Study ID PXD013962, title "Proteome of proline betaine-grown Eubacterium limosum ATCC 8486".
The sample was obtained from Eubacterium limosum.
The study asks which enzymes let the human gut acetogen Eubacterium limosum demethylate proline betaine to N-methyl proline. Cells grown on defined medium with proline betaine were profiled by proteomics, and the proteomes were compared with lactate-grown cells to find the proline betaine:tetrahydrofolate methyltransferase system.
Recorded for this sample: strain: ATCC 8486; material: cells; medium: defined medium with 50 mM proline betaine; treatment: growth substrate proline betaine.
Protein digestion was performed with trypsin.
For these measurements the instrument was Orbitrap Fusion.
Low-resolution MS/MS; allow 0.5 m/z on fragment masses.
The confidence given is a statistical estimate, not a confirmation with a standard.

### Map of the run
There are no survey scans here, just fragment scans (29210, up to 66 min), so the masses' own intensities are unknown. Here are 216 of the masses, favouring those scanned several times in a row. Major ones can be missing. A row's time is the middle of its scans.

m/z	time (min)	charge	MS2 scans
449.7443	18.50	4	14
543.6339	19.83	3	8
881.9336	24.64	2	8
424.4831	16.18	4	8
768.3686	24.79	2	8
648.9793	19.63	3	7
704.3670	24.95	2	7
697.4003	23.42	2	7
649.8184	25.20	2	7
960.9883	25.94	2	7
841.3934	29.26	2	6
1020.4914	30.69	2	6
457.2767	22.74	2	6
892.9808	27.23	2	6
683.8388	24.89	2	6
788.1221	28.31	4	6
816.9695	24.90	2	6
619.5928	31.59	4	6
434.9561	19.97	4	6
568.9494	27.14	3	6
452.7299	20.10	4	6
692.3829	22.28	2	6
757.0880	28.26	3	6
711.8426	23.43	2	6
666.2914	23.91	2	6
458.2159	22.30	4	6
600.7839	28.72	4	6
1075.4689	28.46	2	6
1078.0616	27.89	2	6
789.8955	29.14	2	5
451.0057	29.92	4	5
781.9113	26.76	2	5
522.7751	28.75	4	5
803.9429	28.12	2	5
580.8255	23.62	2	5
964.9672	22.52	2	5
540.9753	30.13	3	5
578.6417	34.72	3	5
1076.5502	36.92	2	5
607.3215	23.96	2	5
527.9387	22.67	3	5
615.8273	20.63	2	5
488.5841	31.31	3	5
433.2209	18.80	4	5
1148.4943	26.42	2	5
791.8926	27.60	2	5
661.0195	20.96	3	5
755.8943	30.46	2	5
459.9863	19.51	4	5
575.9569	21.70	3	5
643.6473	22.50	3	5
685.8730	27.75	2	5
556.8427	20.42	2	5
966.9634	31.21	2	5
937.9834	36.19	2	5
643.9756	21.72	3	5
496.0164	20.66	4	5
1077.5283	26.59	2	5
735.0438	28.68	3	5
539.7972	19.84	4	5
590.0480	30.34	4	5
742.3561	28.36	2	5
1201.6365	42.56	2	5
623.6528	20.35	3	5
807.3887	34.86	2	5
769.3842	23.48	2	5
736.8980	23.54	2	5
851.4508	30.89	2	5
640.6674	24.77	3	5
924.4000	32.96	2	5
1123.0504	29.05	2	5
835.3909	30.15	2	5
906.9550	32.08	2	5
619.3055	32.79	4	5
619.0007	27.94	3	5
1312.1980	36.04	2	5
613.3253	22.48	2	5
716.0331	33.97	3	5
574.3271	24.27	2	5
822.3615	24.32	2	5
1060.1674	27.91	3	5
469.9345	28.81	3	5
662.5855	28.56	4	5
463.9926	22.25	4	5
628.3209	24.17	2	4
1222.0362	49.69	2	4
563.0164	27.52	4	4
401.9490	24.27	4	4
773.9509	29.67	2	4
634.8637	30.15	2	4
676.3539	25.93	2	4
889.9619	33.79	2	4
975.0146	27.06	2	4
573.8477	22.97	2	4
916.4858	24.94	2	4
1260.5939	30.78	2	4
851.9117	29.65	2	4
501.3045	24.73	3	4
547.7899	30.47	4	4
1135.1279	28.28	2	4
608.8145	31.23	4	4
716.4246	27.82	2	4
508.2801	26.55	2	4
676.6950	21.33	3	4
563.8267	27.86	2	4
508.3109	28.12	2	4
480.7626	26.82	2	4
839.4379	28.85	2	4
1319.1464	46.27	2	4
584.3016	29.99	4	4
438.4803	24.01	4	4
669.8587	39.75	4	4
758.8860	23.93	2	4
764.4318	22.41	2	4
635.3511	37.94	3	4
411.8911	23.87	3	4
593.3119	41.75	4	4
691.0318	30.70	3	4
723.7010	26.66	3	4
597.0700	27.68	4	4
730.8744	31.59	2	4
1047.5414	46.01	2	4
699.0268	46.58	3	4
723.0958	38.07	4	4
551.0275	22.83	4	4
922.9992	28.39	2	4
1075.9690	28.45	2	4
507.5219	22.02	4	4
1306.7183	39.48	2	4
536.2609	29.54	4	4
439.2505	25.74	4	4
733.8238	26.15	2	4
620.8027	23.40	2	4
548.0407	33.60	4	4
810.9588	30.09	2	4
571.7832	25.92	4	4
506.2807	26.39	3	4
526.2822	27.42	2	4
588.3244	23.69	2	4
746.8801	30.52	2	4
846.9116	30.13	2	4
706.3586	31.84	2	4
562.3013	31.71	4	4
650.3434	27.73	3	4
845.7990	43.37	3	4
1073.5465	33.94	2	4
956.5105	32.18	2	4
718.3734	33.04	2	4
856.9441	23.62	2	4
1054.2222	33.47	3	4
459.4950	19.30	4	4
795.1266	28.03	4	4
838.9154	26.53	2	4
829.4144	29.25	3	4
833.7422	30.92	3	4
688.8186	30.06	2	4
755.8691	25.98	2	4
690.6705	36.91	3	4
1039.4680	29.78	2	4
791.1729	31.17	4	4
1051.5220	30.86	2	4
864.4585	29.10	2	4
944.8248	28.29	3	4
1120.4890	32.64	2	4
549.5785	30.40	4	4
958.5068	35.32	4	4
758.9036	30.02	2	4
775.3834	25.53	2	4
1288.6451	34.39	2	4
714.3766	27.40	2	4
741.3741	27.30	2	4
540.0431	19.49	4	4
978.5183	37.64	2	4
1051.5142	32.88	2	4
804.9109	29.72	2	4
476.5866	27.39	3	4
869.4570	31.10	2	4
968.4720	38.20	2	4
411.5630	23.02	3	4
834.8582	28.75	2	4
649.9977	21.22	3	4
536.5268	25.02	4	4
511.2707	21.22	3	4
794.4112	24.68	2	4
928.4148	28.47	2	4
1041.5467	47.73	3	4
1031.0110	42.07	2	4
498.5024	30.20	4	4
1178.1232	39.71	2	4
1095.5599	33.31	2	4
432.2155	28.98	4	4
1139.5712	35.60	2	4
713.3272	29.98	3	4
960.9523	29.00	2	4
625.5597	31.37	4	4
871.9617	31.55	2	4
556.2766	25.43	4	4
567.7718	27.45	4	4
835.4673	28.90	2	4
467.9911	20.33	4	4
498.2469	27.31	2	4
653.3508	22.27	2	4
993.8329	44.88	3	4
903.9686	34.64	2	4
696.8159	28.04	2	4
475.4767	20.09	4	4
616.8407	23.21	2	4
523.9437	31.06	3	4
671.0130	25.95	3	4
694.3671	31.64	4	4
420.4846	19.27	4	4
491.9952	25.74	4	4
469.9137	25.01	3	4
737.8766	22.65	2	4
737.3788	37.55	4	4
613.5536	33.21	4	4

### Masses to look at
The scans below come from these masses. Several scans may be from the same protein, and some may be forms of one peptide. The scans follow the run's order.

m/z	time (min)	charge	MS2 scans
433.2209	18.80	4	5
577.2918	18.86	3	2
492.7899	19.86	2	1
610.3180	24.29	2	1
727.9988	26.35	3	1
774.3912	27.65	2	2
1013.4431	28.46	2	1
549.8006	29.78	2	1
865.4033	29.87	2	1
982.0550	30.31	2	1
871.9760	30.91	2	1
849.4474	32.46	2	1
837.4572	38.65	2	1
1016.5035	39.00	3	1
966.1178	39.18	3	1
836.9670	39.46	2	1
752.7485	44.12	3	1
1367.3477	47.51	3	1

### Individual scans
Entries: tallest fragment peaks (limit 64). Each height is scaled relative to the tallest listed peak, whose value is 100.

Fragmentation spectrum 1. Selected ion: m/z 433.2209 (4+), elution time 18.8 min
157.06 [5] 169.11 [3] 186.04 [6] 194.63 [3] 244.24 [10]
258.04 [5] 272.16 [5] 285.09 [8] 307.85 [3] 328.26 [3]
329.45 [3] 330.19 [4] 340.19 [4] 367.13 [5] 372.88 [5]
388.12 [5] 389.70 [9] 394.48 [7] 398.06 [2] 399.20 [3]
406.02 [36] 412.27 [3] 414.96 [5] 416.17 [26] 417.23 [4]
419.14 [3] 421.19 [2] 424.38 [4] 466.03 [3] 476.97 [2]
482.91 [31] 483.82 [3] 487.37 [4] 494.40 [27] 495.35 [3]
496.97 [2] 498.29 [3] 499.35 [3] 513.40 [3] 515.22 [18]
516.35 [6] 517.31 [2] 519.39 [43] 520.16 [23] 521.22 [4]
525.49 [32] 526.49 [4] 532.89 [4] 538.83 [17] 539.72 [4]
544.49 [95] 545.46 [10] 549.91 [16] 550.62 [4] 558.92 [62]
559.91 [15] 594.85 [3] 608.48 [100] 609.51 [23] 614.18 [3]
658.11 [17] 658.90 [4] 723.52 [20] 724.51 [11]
Peptide: VGQMVVEGHLHHC(cam)VK 99%
Source protein: Metal-sensing transcriptional repressor (B2M23_06745, A0A0U2UBK0)
Peak identities:
y3 406.02
y8++ 494.40
y9++ 558.92
y10++ 608.48
y11++ 658.11
y12++ 723.52
y12+++ 482.91
y14+++ 544.49
b2 157.06
b3 285.09
b4 416.17
b5 515.22
b6 614.18
y9-H2O++ 549.91
y13+++ or b10++ 525.49
b4 isotope 417.23
b5 isotope 516.35

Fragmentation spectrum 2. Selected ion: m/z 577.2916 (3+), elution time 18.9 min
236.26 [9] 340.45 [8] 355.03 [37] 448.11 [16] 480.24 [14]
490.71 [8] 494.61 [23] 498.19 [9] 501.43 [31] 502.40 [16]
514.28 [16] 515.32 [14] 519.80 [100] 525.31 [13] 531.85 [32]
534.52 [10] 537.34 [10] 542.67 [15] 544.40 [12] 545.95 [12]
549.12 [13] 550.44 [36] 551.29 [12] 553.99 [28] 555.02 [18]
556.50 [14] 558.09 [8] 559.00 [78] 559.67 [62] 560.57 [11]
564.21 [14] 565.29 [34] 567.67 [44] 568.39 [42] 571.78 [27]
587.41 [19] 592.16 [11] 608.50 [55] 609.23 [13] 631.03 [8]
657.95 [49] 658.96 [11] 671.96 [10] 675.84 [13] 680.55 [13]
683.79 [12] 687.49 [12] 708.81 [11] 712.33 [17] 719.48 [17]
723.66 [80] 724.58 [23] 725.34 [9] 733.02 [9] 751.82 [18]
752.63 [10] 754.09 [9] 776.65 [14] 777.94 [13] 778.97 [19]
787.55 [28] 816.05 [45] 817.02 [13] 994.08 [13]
The same neutral mass as scan 1, in a different charge state and at about the same time. Recurring here: that scan's y8++, y9++, y10++, y11++ and y12++.
Peptide: VGQMVVEGHLHHC(cam)VK 99%
Source protein: Metal-sensing transcriptional repressor (B2M23_06745, A0A0U2UBK0)
Peak identities:
y8++ 494.61
y9++ 559.00
y10++ 608.50
y11++ 657.95
y12++ 723.66
y13++ 787.55
y14++ 816.05
b5-NH3 498.19

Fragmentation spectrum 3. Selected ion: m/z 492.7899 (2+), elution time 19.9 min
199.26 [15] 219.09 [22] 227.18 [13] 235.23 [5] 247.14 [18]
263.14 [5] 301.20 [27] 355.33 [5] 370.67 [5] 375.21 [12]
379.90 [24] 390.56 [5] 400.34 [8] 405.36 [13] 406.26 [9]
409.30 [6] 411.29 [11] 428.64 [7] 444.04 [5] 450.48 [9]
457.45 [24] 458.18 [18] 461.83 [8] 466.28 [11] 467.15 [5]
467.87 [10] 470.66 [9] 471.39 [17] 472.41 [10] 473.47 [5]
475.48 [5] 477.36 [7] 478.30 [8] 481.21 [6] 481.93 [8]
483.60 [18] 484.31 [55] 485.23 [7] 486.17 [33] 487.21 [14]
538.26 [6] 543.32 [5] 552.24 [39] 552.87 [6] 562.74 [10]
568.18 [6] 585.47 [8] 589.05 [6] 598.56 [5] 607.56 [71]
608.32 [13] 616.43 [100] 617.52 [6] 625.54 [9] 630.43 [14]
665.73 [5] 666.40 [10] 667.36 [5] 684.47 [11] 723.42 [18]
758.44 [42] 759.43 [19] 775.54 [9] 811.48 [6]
Peptide: IIQETVPGK 99%
Source protein: BMC domain-containing protein (B2M23_09580, A0A0U3E633)
Peak identities:
y3 301.20
y4 400.34
y6 630.43
y7 758.44
y7++ 379.90
b2 227.18
b3 355.33
b5 585.47
b6 684.47
b4-H2O 466.28
b6-H2O 666.40
a2 199.26
b4-H2O isotope 467.15
y7 isotope 759.43

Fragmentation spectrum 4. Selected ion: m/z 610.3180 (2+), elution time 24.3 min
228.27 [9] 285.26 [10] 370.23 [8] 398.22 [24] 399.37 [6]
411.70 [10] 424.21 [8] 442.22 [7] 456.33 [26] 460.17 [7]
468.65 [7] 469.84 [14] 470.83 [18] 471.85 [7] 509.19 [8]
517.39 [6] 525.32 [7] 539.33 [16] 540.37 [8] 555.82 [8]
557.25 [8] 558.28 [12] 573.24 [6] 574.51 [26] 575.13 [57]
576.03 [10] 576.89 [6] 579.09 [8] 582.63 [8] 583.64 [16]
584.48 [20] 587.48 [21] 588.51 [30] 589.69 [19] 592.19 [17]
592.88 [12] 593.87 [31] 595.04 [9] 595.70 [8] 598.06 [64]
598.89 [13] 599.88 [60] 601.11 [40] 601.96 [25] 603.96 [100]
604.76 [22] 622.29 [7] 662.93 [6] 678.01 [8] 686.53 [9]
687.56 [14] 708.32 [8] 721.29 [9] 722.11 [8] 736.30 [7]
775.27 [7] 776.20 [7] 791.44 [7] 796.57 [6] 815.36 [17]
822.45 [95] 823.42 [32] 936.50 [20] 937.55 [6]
Peptide: LGLNPSVDYNK 99%
Source protein: BMC domain-containing protein (B2M23_09580, A0A0U3E633)
Peak identities:
y3 424.21
y4 539.33
y7 822.45
y7++ 411.70
y8 936.50
y9++ 525.32
b4 398.22
b8 796.57
y6-NH3 708.32
a4 370.23
b4 isotope 399.37
y7 isotope 823.42
y8 isotope 937.55

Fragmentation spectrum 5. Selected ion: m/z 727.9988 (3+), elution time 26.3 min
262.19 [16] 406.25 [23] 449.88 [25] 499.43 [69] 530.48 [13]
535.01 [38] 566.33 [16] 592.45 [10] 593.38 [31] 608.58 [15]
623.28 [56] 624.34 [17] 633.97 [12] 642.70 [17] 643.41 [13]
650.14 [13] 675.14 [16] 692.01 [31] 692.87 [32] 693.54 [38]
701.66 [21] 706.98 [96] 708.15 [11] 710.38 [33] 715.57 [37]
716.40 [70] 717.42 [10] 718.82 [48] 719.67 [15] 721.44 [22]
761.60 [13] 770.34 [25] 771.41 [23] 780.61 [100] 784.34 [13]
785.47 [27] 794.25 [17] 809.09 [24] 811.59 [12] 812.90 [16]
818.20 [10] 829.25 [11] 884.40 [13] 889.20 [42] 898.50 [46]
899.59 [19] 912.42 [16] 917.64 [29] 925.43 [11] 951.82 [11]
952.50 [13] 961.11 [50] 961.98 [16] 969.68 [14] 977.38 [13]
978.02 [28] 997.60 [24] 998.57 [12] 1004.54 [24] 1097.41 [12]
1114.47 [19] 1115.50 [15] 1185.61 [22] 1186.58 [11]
Peptide: RVEDGDIIVADDNFGC(cam)GSSR 99%
Source protein: 3-isopropylmalate dehydratase small subunit (leuD, A0AAC9QXT5)
Peak identities:
y2 262.19
y4 406.25
y5 566.33
y6 623.28
y7 770.34
y8 884.40
y10 1114.47
y11 1185.61
y11++ 593.38
y12++ 642.70
b7 785.47
b8 898.50
b8++ 449.88
b9 997.60
b9++ 499.43
b10++ 535.01
b11++ 592.45
b12++ 650.14
b13++ 706.98
b14++ 780.61
b15++ 809.09
b16++ 889.20
b17++ 917.64
b18++ 961.11
y10-NH3 1097.41
y12-H2O++ 633.97
b19++ or y19-H2O++ 1004.54
y6 isotope 624.34
b9 isotope 998.57
y10 isotope 1115.50
y11 isotope 1186.58

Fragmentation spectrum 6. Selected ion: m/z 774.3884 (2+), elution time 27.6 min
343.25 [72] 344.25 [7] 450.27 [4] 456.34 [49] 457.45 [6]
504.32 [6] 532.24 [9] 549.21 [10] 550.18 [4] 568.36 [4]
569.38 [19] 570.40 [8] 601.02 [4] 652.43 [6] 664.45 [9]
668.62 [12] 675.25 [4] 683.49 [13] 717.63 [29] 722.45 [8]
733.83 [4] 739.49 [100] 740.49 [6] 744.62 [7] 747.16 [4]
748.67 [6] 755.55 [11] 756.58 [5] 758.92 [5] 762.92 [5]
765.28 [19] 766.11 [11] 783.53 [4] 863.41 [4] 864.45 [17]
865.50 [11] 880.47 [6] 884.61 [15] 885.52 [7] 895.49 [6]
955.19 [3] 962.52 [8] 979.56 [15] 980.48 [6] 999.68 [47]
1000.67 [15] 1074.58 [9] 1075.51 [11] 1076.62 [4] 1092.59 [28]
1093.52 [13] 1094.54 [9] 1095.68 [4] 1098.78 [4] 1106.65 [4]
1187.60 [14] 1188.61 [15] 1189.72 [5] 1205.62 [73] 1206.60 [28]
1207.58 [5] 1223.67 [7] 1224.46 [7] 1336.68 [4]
Peptide: YGN(deam)NVDTDVIIPAR 60%; YGNN(deam)VDTDVIIPAR 35%
Source protein: 3-isopropylmalate dehydratase small subunit (leuD, A0AAC9QXT5)
Peak identities (first sequence):
y3 343.25
y4 456.34
y5 569.38
y6 668.62
y7 783.53
y8 884.61
y9 999.68
y10 1098.78
b4 450.27
b5 549.21
b7 765.28
b8 880.47
b9 979.56
b10 1092.59
b11 1205.62
b5-NH3 532.24
b8-NH3 863.41
b9-NH3 962.52
b10-H2O 1074.58
b10-NH3 1075.51
b11-H2O 1187.60
b11-NH3 1188.61
b6 or y12++ 664.45
y4 isotope 457.45
b5 isotope 550.18
y5 isotope 570.40
b7 isotope 766.11
y8 isotope 885.52
b9 isotope 980.48
y9 isotope 1000.67
b10-NH3 isotope 1076.62
b10 isotope 1093.52
b11-NH3 isotope 1189.72
b11 isotope 1206.60

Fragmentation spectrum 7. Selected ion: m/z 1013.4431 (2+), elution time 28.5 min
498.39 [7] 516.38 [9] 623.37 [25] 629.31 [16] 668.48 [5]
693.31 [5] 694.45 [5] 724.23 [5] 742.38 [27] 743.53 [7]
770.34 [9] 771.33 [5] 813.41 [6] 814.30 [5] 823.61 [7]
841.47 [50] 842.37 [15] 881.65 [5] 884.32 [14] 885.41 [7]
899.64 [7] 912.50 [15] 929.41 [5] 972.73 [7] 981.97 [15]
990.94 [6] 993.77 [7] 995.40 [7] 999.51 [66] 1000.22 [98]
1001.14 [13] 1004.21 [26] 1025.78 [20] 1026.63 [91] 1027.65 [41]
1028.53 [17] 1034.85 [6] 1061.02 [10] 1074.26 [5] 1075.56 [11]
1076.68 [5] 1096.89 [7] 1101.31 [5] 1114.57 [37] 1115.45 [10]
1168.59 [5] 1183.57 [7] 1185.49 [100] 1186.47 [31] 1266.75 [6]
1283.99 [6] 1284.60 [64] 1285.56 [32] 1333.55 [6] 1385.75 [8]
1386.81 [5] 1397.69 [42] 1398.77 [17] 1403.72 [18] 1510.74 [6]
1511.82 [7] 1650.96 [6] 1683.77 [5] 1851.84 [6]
Against scan 5, the neutral mass is about 156.10 Da lighter. The peaks in common include that scan's y6, y7, y8, y10 and y11. Moved by the same mass: scan 5's b7 to 629.31 (b6 here), b8 to 742.38 (b7 here), b9 to 841.47 (b8 here).
Peptide: VEDGDIIVADDNFGC(cam)GSSR 99%
Source protein: 3-isopropylmalate dehydratase small subunit (leuD, A0AAC9QXT5)
Peak identities:
y6 623.37
y7 770.34
y8 884.32
y9 999.51
y10 1114.57
y11 1185.49
y12 1284.60
y13 1397.69
y14 1510.74
y17++ 899.64
b5 516.38
b6 629.31
b7 742.38
b8 841.47
b9 912.50
b13 1403.72
b18 1851.84
y11-NH3 1168.59
b5-H2O 498.39
b8-H2O 823.61
b13-H2O 1385.75
precursor-H2O++ 1004.21
b7 isotope 743.53
y7 isotope 771.33
b8 isotope 842.37
y8 isotope 885.41
y10 isotope 1115.45
y11 isotope 1186.47
y12 isotope 1285.56
y13 isotope 1398.77
y14 isotope 1511.82

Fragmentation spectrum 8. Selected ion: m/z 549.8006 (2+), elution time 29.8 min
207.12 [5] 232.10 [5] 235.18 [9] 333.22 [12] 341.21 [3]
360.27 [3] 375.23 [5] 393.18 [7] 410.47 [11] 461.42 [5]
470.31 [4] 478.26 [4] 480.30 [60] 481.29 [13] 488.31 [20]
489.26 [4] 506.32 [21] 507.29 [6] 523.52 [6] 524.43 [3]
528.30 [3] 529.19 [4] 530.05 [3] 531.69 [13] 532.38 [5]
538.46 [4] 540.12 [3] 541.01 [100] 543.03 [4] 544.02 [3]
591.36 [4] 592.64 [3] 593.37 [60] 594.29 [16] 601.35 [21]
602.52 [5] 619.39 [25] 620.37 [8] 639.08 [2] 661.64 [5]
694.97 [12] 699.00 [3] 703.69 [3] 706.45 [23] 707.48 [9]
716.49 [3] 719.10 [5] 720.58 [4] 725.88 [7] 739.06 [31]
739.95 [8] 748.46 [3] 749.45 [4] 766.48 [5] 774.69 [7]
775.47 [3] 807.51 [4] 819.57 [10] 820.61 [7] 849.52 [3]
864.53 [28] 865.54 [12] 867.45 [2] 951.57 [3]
Peptide: FSGTLIFTGR 99%
Source protein: BMC domain-containing protein (B2M23_09580, A0A0U3E633)
Peak identities:
y2 232.10
y3 333.22
y4 480.30
y5 593.37
y6 706.45
y7 807.51
y8 864.53
y9 951.57
b2 235.18
b4 393.18
b5 506.32
b6 619.39
b7 766.48
b8 867.45
b4-H2O 375.23
b5-H2O 488.31
b6-H2O 601.35
b7-H2O 748.46
b8-H2O 849.52
a2 207.12
a5 478.26
a6 591.36
precursor-H2O++ 541.01
y4 isotope 481.29
b5-H2O isotope 489.26
b5 isotope 507.29
y5 isotope 594.29
b6-H2O isotope 602.52
b6 isotope 620.37
y6 isotope 707.48
y8 isotope 865.54

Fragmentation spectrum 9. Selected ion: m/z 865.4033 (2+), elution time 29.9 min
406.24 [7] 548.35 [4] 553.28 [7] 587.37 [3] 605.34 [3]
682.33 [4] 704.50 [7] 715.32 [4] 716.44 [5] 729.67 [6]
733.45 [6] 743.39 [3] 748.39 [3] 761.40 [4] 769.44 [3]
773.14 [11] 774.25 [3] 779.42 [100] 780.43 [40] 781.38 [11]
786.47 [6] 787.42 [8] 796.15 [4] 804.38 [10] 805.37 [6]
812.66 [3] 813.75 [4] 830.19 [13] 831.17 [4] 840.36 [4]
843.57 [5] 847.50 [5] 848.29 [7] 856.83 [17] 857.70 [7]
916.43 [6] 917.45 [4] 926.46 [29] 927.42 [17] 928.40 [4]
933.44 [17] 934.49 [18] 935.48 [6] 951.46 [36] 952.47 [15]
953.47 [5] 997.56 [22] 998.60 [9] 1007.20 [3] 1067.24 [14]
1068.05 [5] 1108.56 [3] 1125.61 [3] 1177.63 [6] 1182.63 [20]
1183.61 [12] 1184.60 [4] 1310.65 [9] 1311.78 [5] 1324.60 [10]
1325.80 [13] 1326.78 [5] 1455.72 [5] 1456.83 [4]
Peptide: GQSFQGQAFPEFMQK 99%
Source protein: 3-isopropylmalate dehydratase small subunit (leuD, A0AAC9QXT5)
Peak identities:
y3 406.24
y4 553.28
y5 682.33
y6 779.42
y7 926.46
y8 997.56
y9 1125.61
y10 1182.63
y11 1310.65
y13++ 773.14
b5 548.35
b6 605.34
b7 733.45
b8 804.38
b9 951.46
b11 1177.63
b12 1324.60
b13 1455.72
y6-H2O 761.40
y9-NH3 1108.56
b6-H2O 587.37
b7-H2O 715.32
b7-NH3 716.44
b8-H2O 786.47
b8-NH3 787.42
b9-H2O 933.44
b9-NH3 934.49
y6 isotope 780.43
b8 isotope 805.37
y7 isotope 927.42
b9-NH3 isotope 935.48
b9 isotope 952.47
y8 isotope 998.60
y10 isotope 1183.61
y11 isotope 1311.78
b13 isotope 1456.83

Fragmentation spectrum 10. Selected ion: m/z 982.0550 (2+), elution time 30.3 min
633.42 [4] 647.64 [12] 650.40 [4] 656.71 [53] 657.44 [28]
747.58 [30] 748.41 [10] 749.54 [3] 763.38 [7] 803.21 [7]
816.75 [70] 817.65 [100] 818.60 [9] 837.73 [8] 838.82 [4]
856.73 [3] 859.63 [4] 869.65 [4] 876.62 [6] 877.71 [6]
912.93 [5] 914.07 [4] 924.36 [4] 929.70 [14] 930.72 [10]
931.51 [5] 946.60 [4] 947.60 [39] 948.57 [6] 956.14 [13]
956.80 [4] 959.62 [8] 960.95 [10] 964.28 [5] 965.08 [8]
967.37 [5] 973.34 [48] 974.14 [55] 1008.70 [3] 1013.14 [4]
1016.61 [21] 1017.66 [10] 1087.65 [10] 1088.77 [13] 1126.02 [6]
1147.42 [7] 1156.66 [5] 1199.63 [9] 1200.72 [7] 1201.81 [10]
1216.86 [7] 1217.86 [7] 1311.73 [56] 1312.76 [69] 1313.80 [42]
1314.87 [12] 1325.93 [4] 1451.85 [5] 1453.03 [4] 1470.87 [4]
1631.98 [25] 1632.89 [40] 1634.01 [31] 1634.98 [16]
Peptide: QVTLAHIIAGPDPIVYQK 90%
Source protein: BMC domain-containing protein (B2M23_09580, A0A0U3E633)
Peak identities:
y6 747.58
y8 959.62
y9 1016.61
y10 1087.65
y15 1634.98
b8 876.62
b9 947.60
b12 1216.86
b9-H2O 929.70
b12-NH3 1199.63
y12++ or b13++ 657.44
y12 or b13 1313.80
precursor-H2O++ 973.34
y6 isotope 748.41
b9-H2O isotope 930.72
b9 isotope 948.57
y9 isotope 1017.66
b12 isotope 1217.86

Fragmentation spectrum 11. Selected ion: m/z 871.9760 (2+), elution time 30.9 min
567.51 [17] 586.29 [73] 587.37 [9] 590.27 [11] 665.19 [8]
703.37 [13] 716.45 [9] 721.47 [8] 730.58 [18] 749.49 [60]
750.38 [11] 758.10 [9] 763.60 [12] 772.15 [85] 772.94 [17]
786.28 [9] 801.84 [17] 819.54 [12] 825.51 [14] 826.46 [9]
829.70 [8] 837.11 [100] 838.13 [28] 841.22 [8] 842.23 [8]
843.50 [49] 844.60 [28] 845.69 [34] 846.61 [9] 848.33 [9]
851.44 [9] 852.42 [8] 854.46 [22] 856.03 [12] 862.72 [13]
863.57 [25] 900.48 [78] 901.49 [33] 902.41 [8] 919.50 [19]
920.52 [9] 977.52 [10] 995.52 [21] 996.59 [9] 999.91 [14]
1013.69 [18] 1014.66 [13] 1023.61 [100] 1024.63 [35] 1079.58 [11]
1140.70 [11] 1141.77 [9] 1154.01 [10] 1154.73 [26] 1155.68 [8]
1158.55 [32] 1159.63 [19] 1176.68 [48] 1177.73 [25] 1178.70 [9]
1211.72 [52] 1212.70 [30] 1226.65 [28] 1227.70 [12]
Peptide: LSPIGVYIPTENNVAR 90%
Source protein: Desulfoferrodoxin (B2M23_17185, A0AAC9QX76)
Peak identities:
y8 900.48
y9 1013.69
y10 1176.68
y14++ 772.15
b6 567.51
b7 730.58
b8 843.50
b8-H2O 825.51
b10-H2O 1023.61
b8-H2O isotope 826.46
b8 isotope 844.60
y8 isotope 901.49
y9 isotope 1014.66
b10-H2O isotope 1024.63
y10 isotope 1177.73

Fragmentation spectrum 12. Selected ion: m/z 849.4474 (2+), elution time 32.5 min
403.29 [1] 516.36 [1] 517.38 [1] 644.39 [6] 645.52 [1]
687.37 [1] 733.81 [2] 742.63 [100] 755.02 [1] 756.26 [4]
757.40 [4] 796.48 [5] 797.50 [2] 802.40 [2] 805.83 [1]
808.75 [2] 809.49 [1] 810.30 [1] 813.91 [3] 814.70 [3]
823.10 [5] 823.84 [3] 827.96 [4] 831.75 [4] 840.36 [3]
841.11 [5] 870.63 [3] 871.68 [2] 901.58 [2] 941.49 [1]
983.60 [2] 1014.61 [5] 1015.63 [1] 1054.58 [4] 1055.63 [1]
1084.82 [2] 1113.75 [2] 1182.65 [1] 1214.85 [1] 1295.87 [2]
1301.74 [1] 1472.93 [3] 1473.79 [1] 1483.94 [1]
Peptide: DVPC(cam)NEILIQINAAK 99%
Source protein: Metal-sensing transcriptional repressor (B2M23_06745, A0A0U2UBK0)
Peak identities:
y6 644.39
y7 757.40
y8 870.63
y13++ 742.63
b9 1054.58
precursor-H2O++ 840.36
y6 isotope 645.52
y8 isotope 871.68
b9 isotope 1055.63

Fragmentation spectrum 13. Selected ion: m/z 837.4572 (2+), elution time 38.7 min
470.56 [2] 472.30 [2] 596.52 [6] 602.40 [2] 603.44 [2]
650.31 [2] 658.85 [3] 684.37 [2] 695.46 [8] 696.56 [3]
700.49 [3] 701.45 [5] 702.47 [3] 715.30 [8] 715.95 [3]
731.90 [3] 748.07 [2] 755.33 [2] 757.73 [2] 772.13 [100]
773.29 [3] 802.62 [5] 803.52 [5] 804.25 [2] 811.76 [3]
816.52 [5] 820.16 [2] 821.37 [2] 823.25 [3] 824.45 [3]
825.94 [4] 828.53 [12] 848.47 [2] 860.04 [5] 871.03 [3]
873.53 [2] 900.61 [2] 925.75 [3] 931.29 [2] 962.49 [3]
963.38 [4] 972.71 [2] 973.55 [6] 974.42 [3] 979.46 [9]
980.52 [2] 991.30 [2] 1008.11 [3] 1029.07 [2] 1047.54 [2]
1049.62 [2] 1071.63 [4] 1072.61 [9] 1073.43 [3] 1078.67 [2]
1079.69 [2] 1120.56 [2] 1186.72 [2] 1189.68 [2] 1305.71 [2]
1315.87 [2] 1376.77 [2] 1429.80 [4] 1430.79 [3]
Peptide: LIAAGGLVN(deam)YVNENLI 80%; LIAAGGLVNYVN(deam)ENLI 15%
Source protein: 3-isopropylmalate dehydratase small subunit (leuD, A0AAC9QXT5)
Peak identities (first sequence):
y6 701.45
y8 979.46
y9 1078.67
b7 596.52
b8 695.46
b10 973.55
b11 1072.61
y6-NH3 684.37
y8-NH3 962.49
y15-H2O++ or b15++ 772.13
precursor-H2O++ 828.53
b8 isotope 696.56
y6 isotope 702.47
b10 isotope 974.42
y8 isotope 980.52
b11 isotope 1073.43

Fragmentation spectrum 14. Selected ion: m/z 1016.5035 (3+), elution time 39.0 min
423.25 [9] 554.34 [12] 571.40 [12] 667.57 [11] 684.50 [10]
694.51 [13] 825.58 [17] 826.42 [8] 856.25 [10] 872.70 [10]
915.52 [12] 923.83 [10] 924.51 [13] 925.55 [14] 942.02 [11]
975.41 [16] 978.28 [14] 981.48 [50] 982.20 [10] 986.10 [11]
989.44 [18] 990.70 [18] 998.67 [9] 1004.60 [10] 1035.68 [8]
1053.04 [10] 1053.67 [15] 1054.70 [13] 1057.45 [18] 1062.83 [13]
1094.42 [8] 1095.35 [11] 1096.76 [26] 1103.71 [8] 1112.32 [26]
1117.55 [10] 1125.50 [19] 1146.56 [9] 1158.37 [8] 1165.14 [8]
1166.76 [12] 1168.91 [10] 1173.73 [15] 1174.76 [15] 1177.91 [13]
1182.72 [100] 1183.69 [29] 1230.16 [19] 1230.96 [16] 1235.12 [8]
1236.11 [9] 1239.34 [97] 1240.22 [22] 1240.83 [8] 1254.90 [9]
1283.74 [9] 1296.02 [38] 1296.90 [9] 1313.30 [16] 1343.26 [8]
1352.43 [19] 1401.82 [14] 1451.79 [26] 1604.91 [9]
Peptide: no reliable match

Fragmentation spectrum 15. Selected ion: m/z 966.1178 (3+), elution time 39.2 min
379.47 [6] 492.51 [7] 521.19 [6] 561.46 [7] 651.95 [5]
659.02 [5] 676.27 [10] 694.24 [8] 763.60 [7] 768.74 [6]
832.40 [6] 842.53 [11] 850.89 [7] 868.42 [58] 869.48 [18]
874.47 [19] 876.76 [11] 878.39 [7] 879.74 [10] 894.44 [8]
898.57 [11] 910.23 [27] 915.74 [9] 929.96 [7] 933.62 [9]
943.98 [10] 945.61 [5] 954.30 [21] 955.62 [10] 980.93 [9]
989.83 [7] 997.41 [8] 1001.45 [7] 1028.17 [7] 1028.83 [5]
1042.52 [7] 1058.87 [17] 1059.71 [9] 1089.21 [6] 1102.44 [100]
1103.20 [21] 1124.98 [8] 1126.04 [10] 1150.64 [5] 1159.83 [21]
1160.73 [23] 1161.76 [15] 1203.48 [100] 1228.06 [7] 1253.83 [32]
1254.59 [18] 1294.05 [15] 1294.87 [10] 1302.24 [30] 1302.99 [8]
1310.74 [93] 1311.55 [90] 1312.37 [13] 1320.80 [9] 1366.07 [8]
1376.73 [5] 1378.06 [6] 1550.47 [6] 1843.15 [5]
Peptide: YLNTSDPLELAEHC(cam)MEDIDKDFIK 90%
Source protein: 3-isopropylmalate dehydratase small subunit (leuD, A0AAC9QXT5)
Peak identities:
y7 878.39
y16++ 997.41
y18++ 1102.44
y19++ 1159.83
y20++ 1203.48
y22++ 1310.74
b6 694.24
y19-H2O++ 1150.64
b6-H2O 676.27
y22-H2O+++ or y22-NH3+++ 868.42
b22+++ or b15-NH3++ 879.74
y21++ or y10 1253.83

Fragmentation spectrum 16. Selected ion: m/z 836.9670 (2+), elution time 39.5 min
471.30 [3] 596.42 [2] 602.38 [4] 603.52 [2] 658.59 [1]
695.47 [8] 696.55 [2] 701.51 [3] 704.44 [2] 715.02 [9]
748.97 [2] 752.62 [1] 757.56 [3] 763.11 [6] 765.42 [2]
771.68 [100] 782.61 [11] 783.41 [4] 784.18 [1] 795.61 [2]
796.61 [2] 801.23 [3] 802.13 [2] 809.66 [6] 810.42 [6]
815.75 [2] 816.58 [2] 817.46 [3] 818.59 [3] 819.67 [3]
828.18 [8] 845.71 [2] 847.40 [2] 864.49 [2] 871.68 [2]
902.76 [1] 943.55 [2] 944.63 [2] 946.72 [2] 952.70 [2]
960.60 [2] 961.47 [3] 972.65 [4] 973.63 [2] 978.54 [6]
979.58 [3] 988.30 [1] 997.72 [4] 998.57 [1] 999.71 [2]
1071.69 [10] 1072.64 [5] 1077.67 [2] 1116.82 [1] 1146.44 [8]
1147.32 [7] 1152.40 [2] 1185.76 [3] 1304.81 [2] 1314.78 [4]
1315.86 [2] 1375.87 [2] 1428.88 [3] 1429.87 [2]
Peptide: LIAAGGLVNYVNENLI 99%
Source protein: 3-isopropylmalate dehydratase small subunit (leuD, A0AAC9QXT5)
Peak identities:
y5 602.38
y6 701.51
y7 864.49
y8 978.54
y9 1077.67
y12 1304.81
b7 596.42
b8 695.47
b9 809.66
b10 972.65
b11 1071.69
b12 1185.76
b13 1314.78
y4-NH3 471.30
y7-NH3 847.40
y8-H2O 960.60
y8-NH3 961.47
y14-H2O++ or b14++ 715.02
y15-H2O++ or b15++ 771.68
precursor-H2O++ 828.18
y5 isotope 603.52
b8 isotope 696.55
b10 isotope 973.63
y8 isotope 979.58
b11 isotope 1072.64
b13 isotope 1315.86

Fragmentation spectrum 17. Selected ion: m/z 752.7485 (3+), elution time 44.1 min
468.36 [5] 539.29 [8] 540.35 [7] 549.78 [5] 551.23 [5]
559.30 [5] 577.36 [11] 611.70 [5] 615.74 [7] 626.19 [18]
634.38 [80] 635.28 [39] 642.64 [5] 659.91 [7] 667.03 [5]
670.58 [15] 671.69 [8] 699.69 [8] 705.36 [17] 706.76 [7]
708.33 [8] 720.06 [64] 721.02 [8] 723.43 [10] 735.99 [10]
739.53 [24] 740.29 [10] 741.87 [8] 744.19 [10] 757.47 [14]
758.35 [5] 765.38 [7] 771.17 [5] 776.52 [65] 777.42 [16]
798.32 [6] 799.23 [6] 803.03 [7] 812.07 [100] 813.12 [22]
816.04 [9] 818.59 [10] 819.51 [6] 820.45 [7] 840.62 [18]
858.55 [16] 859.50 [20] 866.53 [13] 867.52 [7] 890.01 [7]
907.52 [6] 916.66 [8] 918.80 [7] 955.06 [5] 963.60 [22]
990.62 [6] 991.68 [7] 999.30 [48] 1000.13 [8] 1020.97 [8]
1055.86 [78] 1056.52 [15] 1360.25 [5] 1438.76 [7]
Peptide: AAIGILSMTPAEIAVIAGDMAIK 99%
Source protein: BMC domain-containing protein (B2M23_09580, A0A0U3E633)
Peak identities:
y5 577.36
y6 634.38
y7 705.36
y8 818.59
y16++ 816.04
y17++ 859.50
b6 539.29
b8 757.47
b9 858.55
b14++ 670.58
b15 1438.76
b15++ 720.06
b16++ 776.52
b17++ 812.07
b18++ 840.62
b21++ 999.30
b22++ 1055.86
y5-H2O 559.30
b8-H2O 739.53
b17-H2O++ 803.03
b20++ or y19-H2O++ 963.60
y6 isotope 635.28
b8 isotope 758.35
y8 isotope 819.51

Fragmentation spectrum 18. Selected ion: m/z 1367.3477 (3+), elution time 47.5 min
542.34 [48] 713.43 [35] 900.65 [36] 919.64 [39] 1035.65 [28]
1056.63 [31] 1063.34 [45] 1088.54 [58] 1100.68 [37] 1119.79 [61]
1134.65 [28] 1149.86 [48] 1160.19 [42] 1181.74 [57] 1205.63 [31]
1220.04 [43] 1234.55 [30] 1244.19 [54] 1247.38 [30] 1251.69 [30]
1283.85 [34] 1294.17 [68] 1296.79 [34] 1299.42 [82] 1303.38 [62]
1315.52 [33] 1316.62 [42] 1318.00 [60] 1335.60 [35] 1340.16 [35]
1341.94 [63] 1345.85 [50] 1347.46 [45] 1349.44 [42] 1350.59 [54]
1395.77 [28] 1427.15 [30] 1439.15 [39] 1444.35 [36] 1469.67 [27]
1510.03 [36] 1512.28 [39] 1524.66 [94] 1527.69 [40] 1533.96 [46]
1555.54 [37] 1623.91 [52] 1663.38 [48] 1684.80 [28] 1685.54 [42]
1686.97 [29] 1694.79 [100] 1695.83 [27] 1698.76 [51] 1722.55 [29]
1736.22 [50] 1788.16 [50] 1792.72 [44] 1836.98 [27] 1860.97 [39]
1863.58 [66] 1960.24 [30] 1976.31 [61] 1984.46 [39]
Peptide: NSINIGLPILEC(cam)PEAVAAIEAGDEVEVDFDSGVITDVTK 90%
Source protein: 3-isopropylmalate dehydratase small subunit (leuD, A0AAC9QXT5)
Peak identities:
y9 919.64
y11 1181.74
y12 1296.79
y13 1395.77
y14 1524.66
y15 1623.91
y20++ 1063.34
y21++ 1119.79
y26++ 1340.16
y32++ 1694.79
b5 542.34
b10 1035.65
b19 1976.31
b21++ 1088.54
b32++ 1663.38

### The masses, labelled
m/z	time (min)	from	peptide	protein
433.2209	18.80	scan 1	VGQMVVEGHLHHC(cam)VK	Metal-sensing transcriptional repressor (A0A0U2UBK0)
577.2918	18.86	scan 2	VGQMVVEGHLHHC(cam)VK	Metal-sensing transcriptional repressor (A0A0U2UBK0)
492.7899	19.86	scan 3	IIQETVPGK	BMC domain-containing protein (A0A0U3E633)
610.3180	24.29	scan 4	LGLNPSVDYNK	BMC domain-containing protein (A0A0U3E633)
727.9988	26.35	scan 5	RVEDGDIIVADDNFGC(cam)GSSR	leuD
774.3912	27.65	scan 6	YGN(deam)NVDTDVIIPAR (site uncertain)	leuD
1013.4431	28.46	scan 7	VEDGDIIVADDNFGC(cam)GSSR	leuD
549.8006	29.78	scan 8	FSGTLIFTGR	BMC domain-containing protein (A0A0U3E633)
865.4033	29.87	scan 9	GQSFQGQAFPEFMQK	leuD
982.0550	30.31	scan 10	QVTLAHIIAGPDPIVYQK	BMC domain-containing protein (A0A0U3E633)
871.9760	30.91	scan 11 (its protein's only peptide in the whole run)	LSPIGVYIPTENNVAR	Desulfoferrodoxin (A0AAC9QX76) (rests on one peptide)
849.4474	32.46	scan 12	DVPC(cam)NEILIQINAAK	Metal-sensing transcriptional repressor (A0A0U2UBK0)
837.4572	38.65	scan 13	LIAAGGLVN(deam)YVNENLI (site uncertain)	leuD
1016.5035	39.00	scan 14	unknown	-
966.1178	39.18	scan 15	YLNTSDPLELAEHC(cam)MEDIDKDFIK	leuD
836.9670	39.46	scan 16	LIAAGGLVNYVNENLI	leuD
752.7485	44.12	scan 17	AAIGILSMTPAEIAVIAGDMAIK	BMC domain-containing protein (A0A0U3E633)
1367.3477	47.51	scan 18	NSINIGLPILEC(cam)PEAVAAIEAGDEVEVDFDSGVITDVTK	leuD

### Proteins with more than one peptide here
- Scans 1, 2 and 12: 2 peptides of Metal-sensing transcriptional repressor (B2M23_06745, A0A0U2UBK0). These scans cover residues 32-46 and 52-66 of its 91 residues.
- Scans 3, 4, 8, 10 and 17: 5 peptides of BMC domain-containing protein (B2M23_09580, A0A0U3E633). These scans cover residues 16-76 and 88-97 of its 126 residues.
- Scans 5, 6, 7, 9, 13, 15, 16 and 18: 7 peptides of 3-isopropylmalate dehydratase small subunit (leuD, A0AAC9QXT5). These scans cover residues 10-67 and 94-163 of its 163 residues.